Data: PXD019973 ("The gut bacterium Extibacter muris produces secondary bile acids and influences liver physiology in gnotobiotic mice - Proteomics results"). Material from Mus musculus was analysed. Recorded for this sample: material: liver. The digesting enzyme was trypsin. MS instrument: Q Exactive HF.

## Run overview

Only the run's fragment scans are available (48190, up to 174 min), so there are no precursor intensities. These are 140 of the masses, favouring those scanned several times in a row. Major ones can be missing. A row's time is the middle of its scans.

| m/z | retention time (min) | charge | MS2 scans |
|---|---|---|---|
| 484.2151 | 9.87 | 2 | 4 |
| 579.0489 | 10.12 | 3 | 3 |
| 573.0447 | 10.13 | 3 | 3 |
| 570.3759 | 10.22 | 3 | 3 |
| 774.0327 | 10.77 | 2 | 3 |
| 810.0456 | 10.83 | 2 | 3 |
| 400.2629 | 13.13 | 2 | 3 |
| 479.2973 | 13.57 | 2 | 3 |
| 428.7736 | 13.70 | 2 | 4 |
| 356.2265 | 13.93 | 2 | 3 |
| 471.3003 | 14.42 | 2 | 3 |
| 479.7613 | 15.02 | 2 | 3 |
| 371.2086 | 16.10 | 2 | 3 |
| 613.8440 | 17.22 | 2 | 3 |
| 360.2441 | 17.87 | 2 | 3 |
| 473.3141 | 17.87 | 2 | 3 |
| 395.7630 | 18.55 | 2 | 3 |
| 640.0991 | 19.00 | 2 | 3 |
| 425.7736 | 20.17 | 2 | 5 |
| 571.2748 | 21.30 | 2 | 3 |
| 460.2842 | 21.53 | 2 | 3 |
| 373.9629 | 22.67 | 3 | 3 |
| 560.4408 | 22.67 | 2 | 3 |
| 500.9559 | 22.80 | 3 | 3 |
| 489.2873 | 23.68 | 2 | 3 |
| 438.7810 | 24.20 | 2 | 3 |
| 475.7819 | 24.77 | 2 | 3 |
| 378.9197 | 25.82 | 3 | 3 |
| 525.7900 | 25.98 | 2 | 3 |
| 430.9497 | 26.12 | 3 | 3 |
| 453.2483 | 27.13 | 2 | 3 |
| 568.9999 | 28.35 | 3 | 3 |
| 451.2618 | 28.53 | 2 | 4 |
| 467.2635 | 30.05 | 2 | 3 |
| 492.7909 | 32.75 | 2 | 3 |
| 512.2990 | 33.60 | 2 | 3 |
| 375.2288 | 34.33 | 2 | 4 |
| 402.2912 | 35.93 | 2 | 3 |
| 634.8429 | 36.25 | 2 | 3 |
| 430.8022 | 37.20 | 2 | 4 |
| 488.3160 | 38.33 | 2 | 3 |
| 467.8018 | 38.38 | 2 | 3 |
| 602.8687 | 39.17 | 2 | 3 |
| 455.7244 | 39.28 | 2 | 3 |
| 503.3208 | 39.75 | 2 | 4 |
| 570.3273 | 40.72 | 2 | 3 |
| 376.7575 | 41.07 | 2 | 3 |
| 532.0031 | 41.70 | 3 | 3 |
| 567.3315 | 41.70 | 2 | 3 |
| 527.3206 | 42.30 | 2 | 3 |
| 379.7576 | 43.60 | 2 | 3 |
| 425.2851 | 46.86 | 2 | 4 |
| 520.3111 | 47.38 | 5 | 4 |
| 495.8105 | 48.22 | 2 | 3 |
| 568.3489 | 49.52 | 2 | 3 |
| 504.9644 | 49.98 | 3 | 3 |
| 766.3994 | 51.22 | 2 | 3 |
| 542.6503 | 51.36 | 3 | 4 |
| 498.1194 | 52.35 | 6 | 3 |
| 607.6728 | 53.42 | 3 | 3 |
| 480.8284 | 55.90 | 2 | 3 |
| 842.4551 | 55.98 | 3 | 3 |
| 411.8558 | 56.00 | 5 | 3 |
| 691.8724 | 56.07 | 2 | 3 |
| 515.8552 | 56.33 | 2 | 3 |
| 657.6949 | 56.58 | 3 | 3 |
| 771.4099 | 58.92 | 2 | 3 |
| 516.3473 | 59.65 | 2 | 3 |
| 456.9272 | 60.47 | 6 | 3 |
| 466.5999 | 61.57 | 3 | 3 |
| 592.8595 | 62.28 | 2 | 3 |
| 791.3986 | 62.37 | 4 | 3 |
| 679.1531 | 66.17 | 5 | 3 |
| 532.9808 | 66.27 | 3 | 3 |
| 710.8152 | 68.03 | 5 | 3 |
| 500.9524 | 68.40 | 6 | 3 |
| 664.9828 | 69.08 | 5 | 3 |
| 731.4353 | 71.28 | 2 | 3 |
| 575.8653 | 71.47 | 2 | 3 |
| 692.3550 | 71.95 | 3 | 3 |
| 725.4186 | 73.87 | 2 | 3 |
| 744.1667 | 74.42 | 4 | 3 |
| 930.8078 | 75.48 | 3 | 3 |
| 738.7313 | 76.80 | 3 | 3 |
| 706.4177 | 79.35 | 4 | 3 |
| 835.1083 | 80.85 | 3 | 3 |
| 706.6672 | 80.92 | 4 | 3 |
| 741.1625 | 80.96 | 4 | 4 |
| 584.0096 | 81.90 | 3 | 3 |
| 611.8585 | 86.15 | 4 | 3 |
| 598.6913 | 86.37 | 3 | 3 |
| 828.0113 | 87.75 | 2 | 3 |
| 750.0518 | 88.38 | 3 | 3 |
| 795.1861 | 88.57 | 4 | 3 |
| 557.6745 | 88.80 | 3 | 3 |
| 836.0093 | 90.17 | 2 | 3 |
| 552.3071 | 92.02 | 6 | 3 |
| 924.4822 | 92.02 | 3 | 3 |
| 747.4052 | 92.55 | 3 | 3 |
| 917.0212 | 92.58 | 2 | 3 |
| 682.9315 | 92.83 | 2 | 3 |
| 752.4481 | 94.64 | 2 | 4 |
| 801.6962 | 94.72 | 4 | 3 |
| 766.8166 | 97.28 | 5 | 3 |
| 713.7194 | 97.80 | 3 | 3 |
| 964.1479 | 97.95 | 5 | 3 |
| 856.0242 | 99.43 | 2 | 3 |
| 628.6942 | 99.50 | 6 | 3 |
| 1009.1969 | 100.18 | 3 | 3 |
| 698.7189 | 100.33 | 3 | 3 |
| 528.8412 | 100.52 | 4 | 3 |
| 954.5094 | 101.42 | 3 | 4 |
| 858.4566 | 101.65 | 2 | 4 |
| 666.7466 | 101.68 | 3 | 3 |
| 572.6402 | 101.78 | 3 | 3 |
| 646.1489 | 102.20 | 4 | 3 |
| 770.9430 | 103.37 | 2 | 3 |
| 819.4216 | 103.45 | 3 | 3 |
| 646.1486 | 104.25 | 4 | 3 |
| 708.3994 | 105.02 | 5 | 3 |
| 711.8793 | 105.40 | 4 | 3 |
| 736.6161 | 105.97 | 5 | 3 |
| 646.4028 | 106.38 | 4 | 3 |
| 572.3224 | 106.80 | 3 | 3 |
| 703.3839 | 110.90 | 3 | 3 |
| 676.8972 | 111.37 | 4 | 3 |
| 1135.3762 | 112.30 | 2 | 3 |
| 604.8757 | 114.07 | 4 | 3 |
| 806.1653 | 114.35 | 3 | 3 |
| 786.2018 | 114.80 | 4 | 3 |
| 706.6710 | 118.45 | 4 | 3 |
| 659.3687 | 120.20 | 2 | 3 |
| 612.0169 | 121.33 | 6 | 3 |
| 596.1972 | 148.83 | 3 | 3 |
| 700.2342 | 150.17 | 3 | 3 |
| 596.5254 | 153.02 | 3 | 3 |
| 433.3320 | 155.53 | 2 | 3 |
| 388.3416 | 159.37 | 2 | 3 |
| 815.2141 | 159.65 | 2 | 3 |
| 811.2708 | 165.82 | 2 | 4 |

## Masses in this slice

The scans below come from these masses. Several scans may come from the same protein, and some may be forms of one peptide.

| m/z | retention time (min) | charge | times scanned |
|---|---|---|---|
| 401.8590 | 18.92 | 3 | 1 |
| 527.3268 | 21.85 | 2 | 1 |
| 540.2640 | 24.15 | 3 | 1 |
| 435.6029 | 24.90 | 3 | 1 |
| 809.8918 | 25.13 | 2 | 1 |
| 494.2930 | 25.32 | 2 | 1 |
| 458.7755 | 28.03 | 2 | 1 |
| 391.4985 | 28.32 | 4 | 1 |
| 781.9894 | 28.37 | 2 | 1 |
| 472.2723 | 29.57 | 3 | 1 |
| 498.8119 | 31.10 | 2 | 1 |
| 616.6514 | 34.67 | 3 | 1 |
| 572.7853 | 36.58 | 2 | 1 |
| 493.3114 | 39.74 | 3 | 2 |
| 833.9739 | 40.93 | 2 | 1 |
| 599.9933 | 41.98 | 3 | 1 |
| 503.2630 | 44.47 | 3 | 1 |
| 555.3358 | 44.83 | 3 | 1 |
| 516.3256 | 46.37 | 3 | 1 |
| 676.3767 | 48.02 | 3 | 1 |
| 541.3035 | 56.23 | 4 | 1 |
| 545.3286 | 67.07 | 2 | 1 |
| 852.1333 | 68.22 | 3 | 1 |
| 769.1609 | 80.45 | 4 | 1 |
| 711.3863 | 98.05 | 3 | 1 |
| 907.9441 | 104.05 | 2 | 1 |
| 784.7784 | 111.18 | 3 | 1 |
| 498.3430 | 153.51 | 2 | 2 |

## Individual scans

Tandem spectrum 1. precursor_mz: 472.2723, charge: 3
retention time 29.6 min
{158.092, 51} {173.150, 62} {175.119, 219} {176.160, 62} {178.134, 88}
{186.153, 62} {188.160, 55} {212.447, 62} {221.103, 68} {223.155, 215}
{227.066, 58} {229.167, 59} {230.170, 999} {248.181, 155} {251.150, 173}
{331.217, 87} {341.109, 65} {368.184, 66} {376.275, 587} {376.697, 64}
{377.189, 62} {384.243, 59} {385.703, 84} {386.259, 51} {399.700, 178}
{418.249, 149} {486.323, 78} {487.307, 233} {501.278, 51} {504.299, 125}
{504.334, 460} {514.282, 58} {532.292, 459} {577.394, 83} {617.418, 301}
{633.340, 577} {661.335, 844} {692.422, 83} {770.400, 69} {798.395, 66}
Interpreted peaks:
  376.275 y1 +K(tmt)
  504.334 y2 +Q
  617.418 y3 +L
  331.217 b1 +(tmt)-T
  418.249 b2 +S
  532.292 b3 +N
  661.335 b4 +E
  798.395 b5 +H
  399.700 b5(2+)
  486.323 y2-H2O
  487.307 y2-NH3
  514.282 b3-H2O
  504.299 a3
  633.340 a4
  770.400 a5
  223.155 int(HL-CO)
  251.150 int(HL)
  230.170 cleaved tag
Best match: (tmt)-TSNEHLQK(tmt) (99%)
From: Nucleoprotein TPR (Tpr, F6ZDS4)

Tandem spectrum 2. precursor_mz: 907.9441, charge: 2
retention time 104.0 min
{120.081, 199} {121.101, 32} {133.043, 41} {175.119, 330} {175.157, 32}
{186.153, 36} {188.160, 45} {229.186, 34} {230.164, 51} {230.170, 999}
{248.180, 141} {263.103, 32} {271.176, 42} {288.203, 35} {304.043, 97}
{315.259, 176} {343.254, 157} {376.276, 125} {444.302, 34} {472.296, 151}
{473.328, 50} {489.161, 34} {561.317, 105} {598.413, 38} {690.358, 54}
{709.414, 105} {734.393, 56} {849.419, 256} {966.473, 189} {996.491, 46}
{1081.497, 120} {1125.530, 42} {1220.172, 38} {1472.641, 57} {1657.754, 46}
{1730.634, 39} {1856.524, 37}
Interpreted peaks:
  175.119 y1 +R
  288.203 y2 +L
  561.317 y4 +C(cam)L
  690.358 y5 +E
  966.473 y7 +FE
  1081.497 y8 +D
  1472.641 y11 +EFD
  343.254 b1 +(tmt)-I
  472.296 b2 +E
  734.393 b4 +FD
  849.419 b5 +D
  996.491 b6 +F
  1125.530 b7 +E
  271.176 y2-NH3
  315.259 a1
  444.302 a2
  263.103 int(FD)
  120.081 immonium F
  133.043 immonium C(cam)
  230.170 cleaved tag
Best match: (tmt)-IEFDDFEEC(cam)LLR (99%)
From: NADH dehydrogenase [ubiquinone] iron-sulfur protein 5 (Ndufs5, Q99LY9)

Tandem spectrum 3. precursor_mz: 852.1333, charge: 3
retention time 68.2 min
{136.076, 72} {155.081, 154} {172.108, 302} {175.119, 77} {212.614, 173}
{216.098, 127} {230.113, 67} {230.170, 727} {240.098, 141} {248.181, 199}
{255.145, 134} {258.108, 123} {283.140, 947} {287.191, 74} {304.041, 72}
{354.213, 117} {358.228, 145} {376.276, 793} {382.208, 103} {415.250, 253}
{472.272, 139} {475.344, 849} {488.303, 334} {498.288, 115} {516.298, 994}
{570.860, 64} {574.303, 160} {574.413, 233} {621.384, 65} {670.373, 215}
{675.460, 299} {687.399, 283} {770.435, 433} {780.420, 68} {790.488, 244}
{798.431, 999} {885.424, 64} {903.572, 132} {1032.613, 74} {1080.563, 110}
Interpreted peaks:
  376.276 y1 +K(tmt)
  475.344 y2 +V
  574.413 y3 +V
  675.460 y4 +T
  790.488 y5 +D
  903.572 y6 +L
  1032.613 y7 +E
  287.191 b1 +(tmt)-G
  358.228 b2 +A
  415.250 b3 +G
  516.298 b4 +T
  670.373 b6 +PG
  798.431 b7 +Q
  1080.563 b10 +PGQ
  498.288 b4-H2O
  780.420 b7-H2O
  488.303 a4
  770.435 a7
  155.081 int(PG)
  216.098 int(SQ)
  230.113 int(AGT)
  240.098 int(QE-H2O)
  258.108 int(QE)
  283.140 int(PGQ)
  382.208 int(PGQV)
  230.170 cleaved tag
Best match: (tmt)-GAGTPGQPGQVSQQELDTVVK(tmt) (99%)
From: Protein ERGIC-53 (Lman1, Q9D0F3)

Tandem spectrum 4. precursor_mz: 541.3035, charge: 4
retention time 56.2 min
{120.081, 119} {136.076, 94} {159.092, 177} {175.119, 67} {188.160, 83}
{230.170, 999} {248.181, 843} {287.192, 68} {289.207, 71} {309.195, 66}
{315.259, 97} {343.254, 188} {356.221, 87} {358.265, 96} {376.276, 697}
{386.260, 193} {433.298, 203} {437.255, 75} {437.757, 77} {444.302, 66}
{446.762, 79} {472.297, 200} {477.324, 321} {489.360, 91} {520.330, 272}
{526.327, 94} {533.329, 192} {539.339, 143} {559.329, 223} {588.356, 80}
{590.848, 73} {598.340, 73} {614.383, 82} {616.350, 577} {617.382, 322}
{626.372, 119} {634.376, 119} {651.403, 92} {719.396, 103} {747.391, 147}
Interpreted peaks:
  376.276 y1 +K(tmt)
  539.339 y2 +Y
  626.372 y3 +S
  356.221 b4(2+)
  526.327 b7(2+) +IIN
  590.848 b8(2+) +E
  358.265 y1-H2O
  136.076 immonium Y
  230.170 cleaved tag
Best match: (tmt)-VRPEIINESGN(deam)PSYK(tmt) (65%); else (tmt)-VRPEIINESGNPSYK(tmt) at M+1 (25%)
A deamidated peptide is hard to tell from a heavier isotope of the unmodified one.
From: Thioredoxin domain-containing protein 12 (Txndc12, Q9CQU0)

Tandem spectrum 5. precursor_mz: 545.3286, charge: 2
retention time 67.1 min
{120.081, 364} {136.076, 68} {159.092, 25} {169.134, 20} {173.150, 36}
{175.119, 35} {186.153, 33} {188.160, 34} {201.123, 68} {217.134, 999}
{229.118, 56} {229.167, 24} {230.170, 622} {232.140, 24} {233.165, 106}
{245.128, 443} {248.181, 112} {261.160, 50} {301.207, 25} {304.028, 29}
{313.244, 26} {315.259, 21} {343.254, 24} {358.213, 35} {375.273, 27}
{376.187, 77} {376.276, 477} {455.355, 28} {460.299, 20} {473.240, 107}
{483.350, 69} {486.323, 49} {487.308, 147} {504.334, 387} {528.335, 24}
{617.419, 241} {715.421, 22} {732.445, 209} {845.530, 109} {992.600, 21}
Interpreted peaks:
  376.276 y1 +K(tmt)
  504.334 y2 +Q
  617.419 y3 +I
  732.445 y4 +D
  845.530 y5 +L
  992.600 y6 +F
  245.128 b2 +PF
  358.213 b3 +L
  473.240 b4 +D
  486.323 y2-H2O
  487.308 y2-NH3
  715.421 y4-NH3
  217.134 a2
  201.123 int(LD-CO)
  229.118 int(LD)
  233.165 int(FL-CO)
  261.160 int(FL)
  376.187 int(FLD)
  120.081 immonium F
  230.170 cleaved tag
Best match: PFLDIQK(tmt) (99%)
From: NADH dehydrogenase [ubiquinone] iron-sulfur protein 5 (Ndufs5, Q99LY9)

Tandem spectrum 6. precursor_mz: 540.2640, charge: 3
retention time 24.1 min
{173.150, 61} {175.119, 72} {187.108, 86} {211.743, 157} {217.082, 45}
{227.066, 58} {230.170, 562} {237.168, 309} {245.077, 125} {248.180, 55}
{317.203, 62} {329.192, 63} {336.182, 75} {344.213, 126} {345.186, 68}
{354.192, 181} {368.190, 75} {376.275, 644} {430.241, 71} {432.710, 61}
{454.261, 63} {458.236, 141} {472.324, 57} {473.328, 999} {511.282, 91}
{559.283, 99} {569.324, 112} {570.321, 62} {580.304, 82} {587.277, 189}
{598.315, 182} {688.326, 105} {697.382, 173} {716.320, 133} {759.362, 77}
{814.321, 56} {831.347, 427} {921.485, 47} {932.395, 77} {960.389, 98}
Interpreted peaks:
  376.275 y1 +K(tmt)
  473.328 y2 +P
  237.168 y2(2+)
  329.192 b3 +RTA
  458.236 b4 +E
  587.277 b5 +E
  716.320 b6 +E
  831.347 b7 +D
  960.389 b8 +E
  814.321 b7-NH3
  430.241 a4
  559.283 a5
  688.326 a6
  932.395 a8
  217.082 int(ED-CO)
  227.066 int(ED-H2O)
  245.077 int(ED)
  230.170 cleaved tag
Best match: RTAEEEDEADPK(tmt) (99%)
From: Ptms protein (Ptms, Q66JR8)

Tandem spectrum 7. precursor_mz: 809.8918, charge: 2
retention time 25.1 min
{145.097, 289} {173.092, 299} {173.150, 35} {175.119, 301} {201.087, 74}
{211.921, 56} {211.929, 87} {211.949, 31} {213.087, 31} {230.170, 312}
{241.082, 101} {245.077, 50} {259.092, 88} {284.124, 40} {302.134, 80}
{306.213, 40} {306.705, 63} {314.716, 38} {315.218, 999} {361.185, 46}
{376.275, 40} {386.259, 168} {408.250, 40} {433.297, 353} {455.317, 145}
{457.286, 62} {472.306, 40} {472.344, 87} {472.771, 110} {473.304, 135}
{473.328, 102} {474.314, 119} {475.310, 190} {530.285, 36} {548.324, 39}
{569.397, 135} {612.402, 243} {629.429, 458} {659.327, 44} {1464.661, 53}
Interpreted peaks:
  175.119 y1 +R
  629.429 y3 +PK(tmt)
  472.771 y6(2+) +EAD
  530.285 y7(2+) +D
  659.327 y9(2+) +EE
  173.092 b2 +TA
  302.134 b3 +E
  612.402 y3-NH3
  284.124 b3-H2O
  145.097 a2
  230.170 cleaved tag
Best match: TAEEEDEADPK(tmt)R (99%)
From: Ptms protein (Ptms, Q66JR8)

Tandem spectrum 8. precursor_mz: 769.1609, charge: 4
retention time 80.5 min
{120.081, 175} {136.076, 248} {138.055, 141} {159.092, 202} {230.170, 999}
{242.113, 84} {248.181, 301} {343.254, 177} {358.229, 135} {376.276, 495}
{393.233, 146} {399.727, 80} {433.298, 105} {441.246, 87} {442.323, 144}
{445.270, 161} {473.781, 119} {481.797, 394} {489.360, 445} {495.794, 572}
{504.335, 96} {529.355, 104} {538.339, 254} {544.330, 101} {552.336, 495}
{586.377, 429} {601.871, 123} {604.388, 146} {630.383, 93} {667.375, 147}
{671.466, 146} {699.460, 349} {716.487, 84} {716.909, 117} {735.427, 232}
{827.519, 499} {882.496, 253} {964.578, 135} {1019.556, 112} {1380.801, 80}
Interpreted peaks:
  376.276 y1 +K(tmt)
  489.360 y2 +I
  604.388 y3 +D
  735.427 y4 +M
  882.496 y5 +F
  1019.556 y6 +H
  343.254 b1 +(tmt)-L
  442.323 b2 +V
  529.355 b3 +S
  586.377 b4 +G
  699.460 b5 +I
  827.519 b6 +Q
  964.578 b7 +H
  667.375 b12(2+)
  716.909 b13(2+) +V
  671.466 a5
  242.113 int(PGS)
  120.081 immonium F
  136.076 immonium Y
  230.170 cleaved tag
Best match: (tmt)-LVSGIQHPGSAGVYETTQHFMDIK(tmt) (99%)
From: Protein ERGIC-53 (Lman1, Q9D0F3)

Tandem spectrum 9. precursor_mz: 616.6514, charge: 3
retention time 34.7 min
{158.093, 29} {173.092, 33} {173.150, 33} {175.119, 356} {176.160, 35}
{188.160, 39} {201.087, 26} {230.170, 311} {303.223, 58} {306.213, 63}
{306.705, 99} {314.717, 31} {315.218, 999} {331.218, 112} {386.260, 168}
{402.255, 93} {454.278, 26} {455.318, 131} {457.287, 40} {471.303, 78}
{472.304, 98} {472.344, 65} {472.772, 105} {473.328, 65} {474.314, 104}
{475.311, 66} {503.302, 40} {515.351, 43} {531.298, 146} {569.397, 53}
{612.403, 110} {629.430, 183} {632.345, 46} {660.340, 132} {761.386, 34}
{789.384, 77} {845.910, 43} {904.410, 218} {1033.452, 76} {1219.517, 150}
Compared with scan 7, this peptide measures about 229.16 Da heavier. Recurring here: that scan's y1, y3 and y6(2+). Moved by the same mass: that scan's b2 to 402.255, b3 to 531.298.
Interpreted peaks:
  175.119 y1 +R
  629.430 y3 +PK(tmt)
  315.218 y3(2+)
  472.772 y6(2+) +EAD
  331.218 b1 +(tmt)-T
  402.255 b2 +A
  531.298 b3 +E
  660.340 b4 +E
  789.384 b5 +E
  904.410 b6 +D
  1033.452 b7 +E
  1219.517 b9 +AD
  158.093 y1-NH3
  515.351 y2-NH3
  612.403 y3-NH3
  306.705 y3-NH3(2+)
  303.223 a1
  503.302 a3
  632.345 a4
  761.386 a5
  173.092 int(AE-CO)
  201.087 int(AE)
  455.318 int(PK(tmt))
  230.170 cleaved tag
Best match: (tmt)-TAEEEDEADPK(tmt)R (99%)
From: Ptms protein (Ptms, Q66JR8)

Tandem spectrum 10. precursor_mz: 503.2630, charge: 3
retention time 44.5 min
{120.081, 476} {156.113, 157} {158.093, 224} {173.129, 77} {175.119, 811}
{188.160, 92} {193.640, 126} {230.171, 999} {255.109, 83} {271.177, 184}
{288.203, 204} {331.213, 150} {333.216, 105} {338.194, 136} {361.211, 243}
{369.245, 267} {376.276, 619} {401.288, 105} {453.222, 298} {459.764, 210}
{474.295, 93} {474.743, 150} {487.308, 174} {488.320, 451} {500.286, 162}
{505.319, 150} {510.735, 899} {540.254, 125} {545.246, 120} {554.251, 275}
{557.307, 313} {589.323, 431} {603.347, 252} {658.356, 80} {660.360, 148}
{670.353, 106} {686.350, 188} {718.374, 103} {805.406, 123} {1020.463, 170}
Interpreted peaks:
  175.119 y1 +R
  288.203 y2 +L
  401.288 y3 +I
  488.320 y4 +S
  603.347 y5 +D
  718.374 y6 +D
  805.406 y7 +S
  193.640 b1(2+) +(tmt)-R
  453.222 b6(2+)
  1020.463 b7 +D
  510.735 b7(2+)
  554.251 b8(2+) +S
  158.093 y1-NH3
  271.177 y2-NH3
  500.286 b2-NH3
  557.307 b3-NH3
  686.350 b4-NH3
  545.246 b8-H2O(2+)
  230.171 cleaved tag
Best match: (tmt)-RMGESDDSILR (99%)
From: Small ribosomal subunit protein eS21 (Rps21, Q9CQR2)

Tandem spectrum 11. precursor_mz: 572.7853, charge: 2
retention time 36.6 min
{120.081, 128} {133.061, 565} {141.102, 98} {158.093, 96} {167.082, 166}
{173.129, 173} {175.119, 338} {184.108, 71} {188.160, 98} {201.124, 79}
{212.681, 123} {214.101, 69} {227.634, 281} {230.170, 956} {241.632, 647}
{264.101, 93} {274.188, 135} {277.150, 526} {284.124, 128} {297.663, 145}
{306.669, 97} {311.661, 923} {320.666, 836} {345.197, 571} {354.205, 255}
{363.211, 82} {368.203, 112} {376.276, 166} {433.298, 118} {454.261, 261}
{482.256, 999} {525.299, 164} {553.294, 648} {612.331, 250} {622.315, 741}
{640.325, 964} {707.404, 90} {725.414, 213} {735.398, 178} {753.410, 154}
Interpreted peaks:
  133.061 y1 +N
  264.101 y2 +M
  345.197 b1 +(tmt)-D
  482.256 b2 +H
  553.294 b3 +A
  640.325 b4 +S
  320.666 b4(2+)
  753.410 b5 +I
  622.315 b4-H2O
  311.661 b4-H2O(2+)
  735.398 b5-H2O
  368.203 b5-H2O(2+)
  454.261 a2
  525.299 a3
  612.331 a4
  725.414 a5
  173.129 int(SI-CO)
  201.124 int(SI)
  230.170 cleaved tag
Best match: (tmt)-DHASIQMN (99%)
From: Small ribosomal subunit protein eS21 (Rps21, Q9CQR2)

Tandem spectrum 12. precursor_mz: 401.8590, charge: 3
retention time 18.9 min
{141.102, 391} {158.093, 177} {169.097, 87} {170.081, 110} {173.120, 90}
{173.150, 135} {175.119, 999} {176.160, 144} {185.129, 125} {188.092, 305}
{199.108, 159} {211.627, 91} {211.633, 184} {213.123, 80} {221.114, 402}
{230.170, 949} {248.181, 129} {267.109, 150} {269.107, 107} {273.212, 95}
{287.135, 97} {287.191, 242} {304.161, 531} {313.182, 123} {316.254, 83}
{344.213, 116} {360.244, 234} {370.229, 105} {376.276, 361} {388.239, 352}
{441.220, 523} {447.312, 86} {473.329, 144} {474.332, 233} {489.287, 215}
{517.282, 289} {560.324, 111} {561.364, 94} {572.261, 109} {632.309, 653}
Interpreted peaks:
  175.119 y1 +R
  304.161 y2 +E
  441.220 y3 +H
  221.114 y3(2+)
  572.261 y4 +M
  287.191 b1 +(tmt)-G
  388.239 b2 +T
  517.282 b3 +E
  632.309 b4 +D
  158.093 y1-NH3
  287.135 y2-NH3
  370.229 b2-H2O
  360.244 a2
  489.287 a3
  267.109 int(HE)
  269.107 int(MH)
  230.170 cleaved tag
Best match: (tmt)-GTEDMHER (99%)
From: Solute carrier organic anion transporter family member 2B1 (Slco2b1, Q8BXB6)

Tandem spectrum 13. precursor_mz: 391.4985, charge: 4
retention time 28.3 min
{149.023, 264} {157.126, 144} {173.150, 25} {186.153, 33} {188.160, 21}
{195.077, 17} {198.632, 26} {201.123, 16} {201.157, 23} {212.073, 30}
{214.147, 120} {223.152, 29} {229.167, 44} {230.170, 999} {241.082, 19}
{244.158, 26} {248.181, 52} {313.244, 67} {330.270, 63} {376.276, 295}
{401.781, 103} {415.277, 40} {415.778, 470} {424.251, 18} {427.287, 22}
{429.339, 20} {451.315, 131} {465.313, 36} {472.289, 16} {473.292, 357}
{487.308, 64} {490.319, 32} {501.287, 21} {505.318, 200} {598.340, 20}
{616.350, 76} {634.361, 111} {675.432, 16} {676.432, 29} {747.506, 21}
Interpreted peaks:
  376.276 y1 +K(tmt)
  505.318 y2 +E
  634.361 y3 +E
  473.292 b2 +K(tmt)D
  415.778 b3(2+) +K(tmt)
  465.313 b4(2+) +V
  487.308 y2-H2O
  244.158 y2-H2O(2+)
  616.350 y3-H2O
  330.270 a1
  230.170 cleaved tag
Best match: K(tmt)DK(tmt)VEEK(tmt) (65%); else (tmt)-KDK(tmt)VEEK(tmt) (25%)
The doubt is over which residue is modified.
From: Ptms protein (Ptms, Q66JR8)

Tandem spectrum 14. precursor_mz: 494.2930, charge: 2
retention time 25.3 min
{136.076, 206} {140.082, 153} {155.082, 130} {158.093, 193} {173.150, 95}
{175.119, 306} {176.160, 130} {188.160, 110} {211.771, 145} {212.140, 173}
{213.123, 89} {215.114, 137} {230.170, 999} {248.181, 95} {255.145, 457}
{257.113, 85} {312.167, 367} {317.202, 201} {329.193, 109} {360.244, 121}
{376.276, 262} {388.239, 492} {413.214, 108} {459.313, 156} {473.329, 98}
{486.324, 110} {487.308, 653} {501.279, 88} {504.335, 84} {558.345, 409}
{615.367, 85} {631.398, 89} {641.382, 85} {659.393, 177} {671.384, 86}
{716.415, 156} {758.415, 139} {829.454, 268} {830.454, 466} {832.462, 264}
Interpreted peaks:
  175.119 y1 +R
  329.193 y3 +GP
  501.279 y5 +AT
  671.384 y7 +AV
  317.202 b1 +(tmt)-S
  388.239 b2 +A
  487.308 b3 +V
  558.345 b4 +A
  659.393 b5 +T
  716.415 b6 +G
  158.093 y1-NH3
  255.145 y2-NH3
  312.167 y3-NH3
  413.214 y4-NH3
  641.382 b5-H2O
  360.244 a2
  459.313 a3
  631.398 a5
  155.082 int(GP)
  230.170 cleaved tag
Best match: (tmt)-SAVATGPR (99%)
From: Centromere protein V (Cenpv, Q9CXS4)

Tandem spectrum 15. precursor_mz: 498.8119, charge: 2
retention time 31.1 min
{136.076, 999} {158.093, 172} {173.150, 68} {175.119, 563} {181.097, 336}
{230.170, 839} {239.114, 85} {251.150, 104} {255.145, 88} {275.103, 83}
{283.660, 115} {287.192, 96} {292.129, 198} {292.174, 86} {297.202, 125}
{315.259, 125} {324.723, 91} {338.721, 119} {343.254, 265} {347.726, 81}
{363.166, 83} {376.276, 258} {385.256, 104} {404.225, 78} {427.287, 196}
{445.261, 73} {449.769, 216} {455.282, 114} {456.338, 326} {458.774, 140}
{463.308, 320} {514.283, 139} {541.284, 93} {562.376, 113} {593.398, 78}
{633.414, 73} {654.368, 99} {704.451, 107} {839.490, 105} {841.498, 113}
Interpreted peaks:
  175.119 y1 +R
  404.225 y4 +TAG
  541.284 y5 +H
  654.368 y6 +L
  343.254 b1 +(tmt)-L
  456.338 b2 +L
  593.398 b3 +H
  347.726 b4(2+) +T
  158.093 y1-NH3
  338.721 b4-H2O(2+)
  315.259 a1
  230.170 cleaved tag
Best match: (tmt)-LLHTAGR (95%)
From: Probable D-lactate dehydrogenase, mitochondrial (Ldhd, Q7TNG8) (or a close relative)

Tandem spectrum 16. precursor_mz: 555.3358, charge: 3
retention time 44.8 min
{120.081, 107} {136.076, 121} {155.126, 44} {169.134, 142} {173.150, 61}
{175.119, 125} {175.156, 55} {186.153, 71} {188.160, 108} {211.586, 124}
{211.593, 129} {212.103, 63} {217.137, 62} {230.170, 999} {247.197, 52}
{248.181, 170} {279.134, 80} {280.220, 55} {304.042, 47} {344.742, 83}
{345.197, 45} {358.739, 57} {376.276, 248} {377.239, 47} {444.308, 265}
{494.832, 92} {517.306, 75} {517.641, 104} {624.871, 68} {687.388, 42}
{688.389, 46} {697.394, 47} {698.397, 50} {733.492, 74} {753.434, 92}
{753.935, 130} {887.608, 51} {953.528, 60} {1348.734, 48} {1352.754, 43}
Interpreted peaks:
  358.739 b2(2+) +(tmt)-K(tmt)E
  230.170 cleaved tag
Best match: (tmt)-K(tmt)EAEK(tmt)EEL at M+1 (25%)
From: Endoplasmic reticulum resident protein 29 (Erp29, P57759), if the peptide is right

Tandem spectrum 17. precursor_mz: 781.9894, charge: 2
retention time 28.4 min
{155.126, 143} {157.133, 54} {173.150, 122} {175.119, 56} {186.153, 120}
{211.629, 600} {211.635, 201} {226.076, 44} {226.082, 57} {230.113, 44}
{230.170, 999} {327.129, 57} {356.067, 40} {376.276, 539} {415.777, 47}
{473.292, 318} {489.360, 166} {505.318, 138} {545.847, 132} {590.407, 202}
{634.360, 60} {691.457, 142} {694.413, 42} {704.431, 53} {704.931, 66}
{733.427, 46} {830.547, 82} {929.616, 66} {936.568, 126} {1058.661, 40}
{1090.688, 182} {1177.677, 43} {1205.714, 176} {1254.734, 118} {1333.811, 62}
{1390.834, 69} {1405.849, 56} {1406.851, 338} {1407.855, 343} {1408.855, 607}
Interpreted peaks:
  376.276 y1 +K(tmt)
  505.318 y2 +E
  634.360 y3 +E
  733.427 y4 +V
  1090.688 y5 +K(tmt)
  545.847 y5(2+)
  1205.714 y6 +D
  473.292 b2 +(tmt)-KD
  830.547 b3 +K(tmt)
  929.616 b4 +V
  1058.661 b5 +E
  230.170 cleaved tag
Best match: (tmt)-KDK(tmt)VEEK(tmt) (60%); else K(tmt)DK(tmt)VEEK(tmt) (30%)
The doubt is over which residue is modified.
From: Ptms protein (Ptms, Q66JR8)

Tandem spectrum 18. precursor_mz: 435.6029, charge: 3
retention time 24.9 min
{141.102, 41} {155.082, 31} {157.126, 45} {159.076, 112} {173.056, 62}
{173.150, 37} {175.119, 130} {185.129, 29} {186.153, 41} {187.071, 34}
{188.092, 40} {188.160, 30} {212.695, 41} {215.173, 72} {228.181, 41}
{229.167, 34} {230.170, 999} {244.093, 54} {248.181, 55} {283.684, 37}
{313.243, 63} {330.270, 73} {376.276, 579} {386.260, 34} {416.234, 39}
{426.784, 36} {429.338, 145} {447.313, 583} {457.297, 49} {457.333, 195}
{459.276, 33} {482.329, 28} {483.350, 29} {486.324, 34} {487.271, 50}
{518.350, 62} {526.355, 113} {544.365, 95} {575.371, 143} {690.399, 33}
Interpreted peaks:
  376.276 y1 +K(tmt)
  447.313 y2 +A
  518.350 y3 +A
  575.371 y4 +G
  690.399 y5 +D
  457.333 b2 +K(tmt)V
  544.365 b3 +S
  526.355 b3-H2O
  330.270 a1
  429.338 a2
  159.076 int(SA)
  173.056 int(DG)
  187.071 int(AD)
  244.093 int(ADG)
  230.170 cleaved tag
Best match: K(tmt)VSADGAAK(tmt) (90%); else (tmt)-KVSADGAAK(tmt) (10%)
The doubt is over which residue is modified.
From: Non-histone chromosomal protein HMG-14 (Hmgn1, P18608)

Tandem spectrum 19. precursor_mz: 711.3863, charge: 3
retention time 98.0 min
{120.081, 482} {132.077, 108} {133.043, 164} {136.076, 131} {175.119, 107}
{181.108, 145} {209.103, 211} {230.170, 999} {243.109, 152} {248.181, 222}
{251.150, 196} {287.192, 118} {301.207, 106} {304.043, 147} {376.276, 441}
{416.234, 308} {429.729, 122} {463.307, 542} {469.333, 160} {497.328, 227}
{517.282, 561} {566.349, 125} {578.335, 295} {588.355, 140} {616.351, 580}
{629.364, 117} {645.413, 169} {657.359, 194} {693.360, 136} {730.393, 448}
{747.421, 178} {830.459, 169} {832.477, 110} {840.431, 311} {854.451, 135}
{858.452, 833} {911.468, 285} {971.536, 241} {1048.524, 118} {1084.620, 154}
Interpreted peaks:
  376.276 y1 +K(tmt)
  463.307 y2 +S
  578.335 y3 +D
  693.360 y4 +D
  840.431 y5 +F
  911.468 y6 +A
  1048.524 y7 +H
  301.207 b1 +(tmt)-A
  416.234 b2 +D
  517.282 b3 +T
  616.351 b4 +V
  730.393 b5 +N
  858.452 b6 +Q
  971.536 b7 +I
  1084.620 b8 +L
  588.355 a4
  830.459 a6
  181.108 int(HA-CO)
  209.103 int(HA)
  243.109 int(NQ)
  251.150 int(LH)
  120.081 immonium F
  230.170 cleaved tag
Best match: (tmt)-ADTVNQILHAFDDSK(tmt) (99%)
From: Scaffold attachment factor B2 (Safb2, Q80YR5)

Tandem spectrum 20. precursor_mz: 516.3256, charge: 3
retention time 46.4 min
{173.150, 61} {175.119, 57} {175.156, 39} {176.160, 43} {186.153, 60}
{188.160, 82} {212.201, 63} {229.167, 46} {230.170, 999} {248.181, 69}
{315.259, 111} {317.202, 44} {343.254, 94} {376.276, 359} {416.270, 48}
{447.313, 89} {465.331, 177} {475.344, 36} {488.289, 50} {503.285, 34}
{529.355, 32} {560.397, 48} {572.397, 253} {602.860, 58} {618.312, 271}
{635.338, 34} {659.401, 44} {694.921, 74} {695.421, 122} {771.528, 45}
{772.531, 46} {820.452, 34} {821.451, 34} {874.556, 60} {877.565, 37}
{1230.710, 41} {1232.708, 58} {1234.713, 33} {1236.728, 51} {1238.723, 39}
Interpreted peaks:
  376.276 y1 +K(tmt)
  475.344 y2 +V
  572.397 y3 +P
  465.331 y4(2+) +K(tmt)
  602.860 y6(2+) +C(cam)D
  343.254 b1 +(tmt)-I
  503.285 b2 +C(cam)
  618.312 b3 +D
  488.289 b4(2+) +K(tmt)
  315.259 a1
  230.170 cleaved tag
Best match: (tmt)-IC(cam)DK(tmt)PVK(tmt) (99%)
From: Kinesin family member 13B (Kif13b, A0A286YCV9)

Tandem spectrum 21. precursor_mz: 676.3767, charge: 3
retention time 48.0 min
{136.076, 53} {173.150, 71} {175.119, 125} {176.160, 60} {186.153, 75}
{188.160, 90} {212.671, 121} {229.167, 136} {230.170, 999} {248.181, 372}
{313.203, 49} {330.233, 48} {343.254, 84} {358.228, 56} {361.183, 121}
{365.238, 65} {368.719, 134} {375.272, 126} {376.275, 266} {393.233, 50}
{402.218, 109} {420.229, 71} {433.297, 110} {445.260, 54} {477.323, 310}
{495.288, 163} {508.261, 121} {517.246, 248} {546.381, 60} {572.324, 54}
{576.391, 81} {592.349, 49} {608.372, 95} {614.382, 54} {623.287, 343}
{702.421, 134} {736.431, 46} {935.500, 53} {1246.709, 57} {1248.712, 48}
Interpreted peaks:
  376.275 y1 +K(tmt)
  433.297 y2 +G
  546.381 y3 +L
  358.228 b1 +(tmt)-Q
  495.288 b2 +H
  608.372 b3 +L
  736.431 b4 +Q
  368.719 b4(2+)
  330.233 a1
  230.170 cleaved tag
Best match: (tmt)-QHLQIQSSQSDLGK(tmt) (90%)
From: Glycine N-acyltransferase-like protein Keg1 (Keg1, Q9DCY0)

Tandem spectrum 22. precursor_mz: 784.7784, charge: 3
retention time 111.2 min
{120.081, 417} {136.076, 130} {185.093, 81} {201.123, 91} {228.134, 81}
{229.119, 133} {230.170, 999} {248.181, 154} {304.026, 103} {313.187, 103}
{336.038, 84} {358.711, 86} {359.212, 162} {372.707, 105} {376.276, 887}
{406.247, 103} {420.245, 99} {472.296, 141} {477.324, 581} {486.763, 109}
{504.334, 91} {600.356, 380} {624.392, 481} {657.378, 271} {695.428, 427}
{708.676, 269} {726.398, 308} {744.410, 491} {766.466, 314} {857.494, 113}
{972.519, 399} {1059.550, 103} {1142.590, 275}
Interpreted peaks:
  376.276 y1 +K(tmt)
  477.324 y2 +T
  624.392 y3 +F
  695.428 y4 +A
  766.466 y5 +A
  359.212 b1 +(tmt)-E
  472.296 b2 +L
  600.356 b3 +Q
  657.378 b4 +G
  744.410 b5 +S
  857.494 b6 +L
  972.519 b7 +D
  1059.550 b8 +S
  726.398 b5-H2O
  1142.590 b9-H2O
  201.123 int(SL)
  229.119 int(LD)
  313.187 int(LAQ)
  120.081 immonium F
  230.170 cleaved tag
Best match: (tmt)-ELQGSLDSTLAQLAAFTK(tmt) at M+1 (98%)
From: Golgb1 protein (Golgb1, B2RWW2)

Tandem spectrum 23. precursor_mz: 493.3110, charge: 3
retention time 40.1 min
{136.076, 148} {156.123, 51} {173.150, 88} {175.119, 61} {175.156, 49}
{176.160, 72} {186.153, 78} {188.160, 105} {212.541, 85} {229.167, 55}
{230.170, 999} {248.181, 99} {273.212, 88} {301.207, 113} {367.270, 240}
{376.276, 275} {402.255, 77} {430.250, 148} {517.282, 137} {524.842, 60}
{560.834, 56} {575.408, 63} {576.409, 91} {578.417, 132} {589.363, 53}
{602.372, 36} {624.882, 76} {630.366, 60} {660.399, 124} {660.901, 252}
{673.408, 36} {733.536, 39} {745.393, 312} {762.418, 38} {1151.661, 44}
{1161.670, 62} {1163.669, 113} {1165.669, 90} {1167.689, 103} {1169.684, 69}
Interpreted peaks:
  376.276 y1 +K(tmt)
  733.536 y2 +K(tmt)
  367.270 y2(2+)
  524.842 y5(2+) +SID
  589.363 y6(2+) +E
  301.207 b1 +(tmt)-A
  430.250 b2 +E
  517.282 b3 +S
  630.366 b4 +I
  745.393 b5 +D
  273.212 a1
  402.255 a2
  602.372 a4
  673.408 int(SIDK(tmt))
  230.170 cleaved tag
Best match: (tmt)-AESIDK(tmt)K(tmt) (99%)
From: Charged multivesicular body protein 5 (Chmp5, Q9D7S9)

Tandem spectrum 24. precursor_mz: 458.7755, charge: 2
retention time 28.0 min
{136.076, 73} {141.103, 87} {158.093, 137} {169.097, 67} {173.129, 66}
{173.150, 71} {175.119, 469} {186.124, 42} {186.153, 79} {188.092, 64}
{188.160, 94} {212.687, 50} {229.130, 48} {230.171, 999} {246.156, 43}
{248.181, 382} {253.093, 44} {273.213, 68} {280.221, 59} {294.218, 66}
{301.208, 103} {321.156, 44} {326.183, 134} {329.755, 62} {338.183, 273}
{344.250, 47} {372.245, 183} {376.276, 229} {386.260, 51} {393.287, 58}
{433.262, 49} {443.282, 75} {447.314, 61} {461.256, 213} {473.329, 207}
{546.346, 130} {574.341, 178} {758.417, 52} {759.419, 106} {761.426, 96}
Interpreted peaks:
  175.119 y1 +R
  246.156 y2 +A
  461.256 b3 +(tmt)-GSS
  574.341 b4 +L
  158.093 y1-NH3
  229.130 y2-NH3
  326.183 y3-NH3
  433.262 a3
  546.346 a4
  230.171 cleaved tag
Best match: (tmt)-GSSLPAR (95%)
From: Basement membrane-specific heparan sulfate proteoglycan core protein (Hspg2, Q05793)

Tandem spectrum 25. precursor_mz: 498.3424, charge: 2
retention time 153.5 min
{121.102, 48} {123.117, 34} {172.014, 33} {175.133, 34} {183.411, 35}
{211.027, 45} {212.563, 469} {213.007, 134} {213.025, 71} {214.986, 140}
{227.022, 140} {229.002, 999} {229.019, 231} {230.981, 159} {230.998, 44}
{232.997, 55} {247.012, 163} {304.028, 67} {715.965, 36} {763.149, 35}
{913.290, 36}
Interpreted peaks: none made
Best match: unknown

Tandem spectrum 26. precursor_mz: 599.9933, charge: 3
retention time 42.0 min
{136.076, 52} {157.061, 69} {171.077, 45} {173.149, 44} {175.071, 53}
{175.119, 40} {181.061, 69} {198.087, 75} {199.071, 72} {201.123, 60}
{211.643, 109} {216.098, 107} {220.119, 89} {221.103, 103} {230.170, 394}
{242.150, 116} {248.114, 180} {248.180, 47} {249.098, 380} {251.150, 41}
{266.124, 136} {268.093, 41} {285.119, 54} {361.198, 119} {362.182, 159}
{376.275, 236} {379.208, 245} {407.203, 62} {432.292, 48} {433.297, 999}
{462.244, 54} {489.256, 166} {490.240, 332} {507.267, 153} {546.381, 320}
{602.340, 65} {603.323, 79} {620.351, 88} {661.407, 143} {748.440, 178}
Relative to scan 21, this peptide measures about 229.15 Da lighter. The peaks in common include scan 21's y1, y2 and y3.
Interpreted peaks:
  376.275 y1 +K(tmt)
  433.297 y2 +G
  546.381 y3 +L
  661.407 y4 +D
  748.440 y5 +S
  266.124 b2 +QH
  379.208 b3 +L
  507.267 b4 +Q
  620.351 b5 +I
  248.114 b2-H2O
  249.098 b2-NH3
  361.198 b3-H2O
  362.182 b3-NH3
  489.256 b4-H2O
  490.240 b4-NH3
  602.340 b5-H2O
  603.323 b5-NH3
  157.061 int(SS-H2O)
  175.071 int(SS)
  198.087 int(QS-H2O)
  216.098 int(QS)
  242.150 int(LQ)
  251.150 int(HL)
  230.170 cleaved tag
Best match: QHLQIQSSQSDLGK(tmt) (99%)
From: Glycine N-acyltransferase-like protein Keg1 (Keg1, Q9DCY0)

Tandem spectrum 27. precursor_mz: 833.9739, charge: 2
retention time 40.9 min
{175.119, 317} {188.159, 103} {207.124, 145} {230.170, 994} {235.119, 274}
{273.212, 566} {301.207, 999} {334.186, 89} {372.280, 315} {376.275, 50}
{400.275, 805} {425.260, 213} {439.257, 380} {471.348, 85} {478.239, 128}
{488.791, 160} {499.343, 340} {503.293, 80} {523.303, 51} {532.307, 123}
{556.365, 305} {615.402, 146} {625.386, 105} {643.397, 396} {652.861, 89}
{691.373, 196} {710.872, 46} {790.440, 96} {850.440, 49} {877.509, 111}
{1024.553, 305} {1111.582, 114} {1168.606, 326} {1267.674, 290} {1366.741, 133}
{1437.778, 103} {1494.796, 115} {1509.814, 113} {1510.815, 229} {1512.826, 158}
Interpreted peaks:
  175.119 y1 +R
  503.293 y5
  691.373 y7 +ST
  790.440 y8 +V
  1024.553 y10 +PH
  1111.582 y11 +S
  1168.606 y12 +G
  1267.674 y13 +V
  1366.741 y14 +V
  301.207 b1 +(tmt)-A
  400.275 b2 +V
  499.343 b3 +V
  556.365 b4 +G
  643.397 b5 +S
  877.509 b7 +PH
  439.257 b7(2+)
  488.791 b8(2+) +V
  532.307 b9(2+) +S
  625.386 b5-H2O
  523.303 b9-H2O(2+)
  652.861 b12-H2O(2+)
  273.212 a1
  372.280 a2
  471.348 a3
  615.402 a5
  207.124 int(PH-CO)
  235.119 int(PH)
  334.186 int(PHV)
  230.170 cleaved tag
Best match: (tmt)-AVVGSPHVSTASAVR (99%)
From: Probable D-lactate dehydrogenase, mitochondrial (Ldhd, Q7TNG8)

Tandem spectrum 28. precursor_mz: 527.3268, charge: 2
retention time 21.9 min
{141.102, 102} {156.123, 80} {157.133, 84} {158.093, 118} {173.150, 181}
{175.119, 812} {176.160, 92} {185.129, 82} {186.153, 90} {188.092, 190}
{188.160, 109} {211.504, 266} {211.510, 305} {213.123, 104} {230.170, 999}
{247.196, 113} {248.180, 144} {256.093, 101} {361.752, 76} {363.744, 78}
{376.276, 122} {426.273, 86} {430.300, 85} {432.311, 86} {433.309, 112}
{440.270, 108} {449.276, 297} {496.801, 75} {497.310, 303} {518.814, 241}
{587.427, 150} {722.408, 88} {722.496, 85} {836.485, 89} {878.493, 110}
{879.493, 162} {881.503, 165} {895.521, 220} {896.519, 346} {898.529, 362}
Interpreted peaks: none made
Best match: no peptide assigned

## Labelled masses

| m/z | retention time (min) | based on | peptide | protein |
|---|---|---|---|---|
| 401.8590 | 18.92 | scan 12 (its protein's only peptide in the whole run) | (tmt)-GTEDMHER | Slco2b1 (rests on one peptide) |
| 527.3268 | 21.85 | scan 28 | unknown | - |
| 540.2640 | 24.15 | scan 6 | RTAEEEDEADPK(tmt) | Ptms |
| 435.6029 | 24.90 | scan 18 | K(tmt)VSADGAAK(tmt) (site uncertain) | Hmgn1 |
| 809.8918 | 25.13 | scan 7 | TAEEEDEADPK(tmt)R | Ptms |
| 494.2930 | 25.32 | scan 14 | (tmt)-SAVATGPR | Cenpv |
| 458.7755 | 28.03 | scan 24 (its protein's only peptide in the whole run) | (tmt)-GSSLPAR | Hspg2 (rests on one peptide) |
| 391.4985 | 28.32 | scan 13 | K(tmt)DK(tmt)VEEK(tmt) (site uncertain) | Ptms |
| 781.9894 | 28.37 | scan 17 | (tmt)-KDK(tmt)VEEK(tmt) (site uncertain) | Ptms |
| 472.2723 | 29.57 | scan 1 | (tmt)-TSNEHLQK(tmt) | Tpr |
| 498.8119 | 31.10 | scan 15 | (tmt)-LLHTAGR | Ldhd (or a close relative) |
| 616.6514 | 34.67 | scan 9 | (tmt)-TAEEEDEADPK(tmt)R | Ptms |
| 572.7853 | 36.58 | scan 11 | (tmt)-DHASIQMN | Rps21 |
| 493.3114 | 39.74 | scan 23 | (tmt)-AESIDK(tmt)K(tmt) | Chmp5 |
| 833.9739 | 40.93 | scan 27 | (tmt)-AVVGSPHVSTASAVR | Ldhd |
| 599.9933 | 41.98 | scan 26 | QHLQIQSSQSDLGK(tmt) | Keg1 |
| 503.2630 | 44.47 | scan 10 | (tmt)-RMGESDDSILR | Rps21 |
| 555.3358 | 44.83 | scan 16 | (tmt)-K(tmt)EAEK(tmt)EEL at M+1 (only a guess) | Erp29, if the peptide is right |
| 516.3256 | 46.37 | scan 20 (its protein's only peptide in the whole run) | (tmt)-IC(cam)DK(tmt)PVK(tmt) | Kif13b (rests on one peptide) |
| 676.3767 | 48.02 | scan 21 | (tmt)-QHLQIQSSQSDLGK(tmt) | Keg1 |
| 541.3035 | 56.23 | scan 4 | (tmt)-VRPEIINESGN(deam)PSYK(tmt) (uncertain) | Txndc12 |
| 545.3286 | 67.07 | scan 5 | PFLDIQK(tmt) | Ndufs5 |
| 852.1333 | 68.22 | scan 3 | (tmt)-GAGTPGQPGQVSQQELDTVVK(tmt) | Lman1 |
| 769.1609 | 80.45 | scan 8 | (tmt)-LVSGIQHPGSAGVYETTQHFMDIK(tmt) | Lman1 |
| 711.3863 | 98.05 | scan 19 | (tmt)-ADTVNQILHAFDDSK(tmt) | Safb2 |
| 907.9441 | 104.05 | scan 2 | (tmt)-IEFDDFEEC(cam)LLR | Ndufs5 |
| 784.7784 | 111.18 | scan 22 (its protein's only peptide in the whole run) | (tmt)-ELQGSLDSTLAQLAAFTK(tmt) at M+1 | Golgb1 (rests on one peptide) |
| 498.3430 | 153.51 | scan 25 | unknown | - |

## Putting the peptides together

- Scans 2 and 5: 2 peptides of NADH dehydrogenase [ubiquinone] iron-sulfur protein 5 (Ndufs5, Q99LY9). These scans cover residues 2-8 and 58-69 of its 106 residues.
- Scans 3 and 8: 2 peptides of Protein ERGIC-53 (Lman1, Q9D0F3). These scans cover residues 382-402 and 424-447 of its 517 residues.
- Scans 6, 7, 9, 13 and 17: 3 peptides of Ptms protein (Ptms, Q66JR8). These scans cover residues 130-136 and 190-202 of its 211 residues.
- Scans 10 and 11: 2 peptides of Small ribosomal subunit protein eS21 (Rps21, Q9CQR2). These scans cover residues 28-35 and 61-71 of its 83 residues.
- Scans 15 and 27: 2 peptides of Probable D-lactate dehydrogenase, mitochondrial (Ldhd, Q7TNG8). These scans cover residues 37-51 and 199-205 of its 484 residues. 1 of the peptides could also come from a close relative.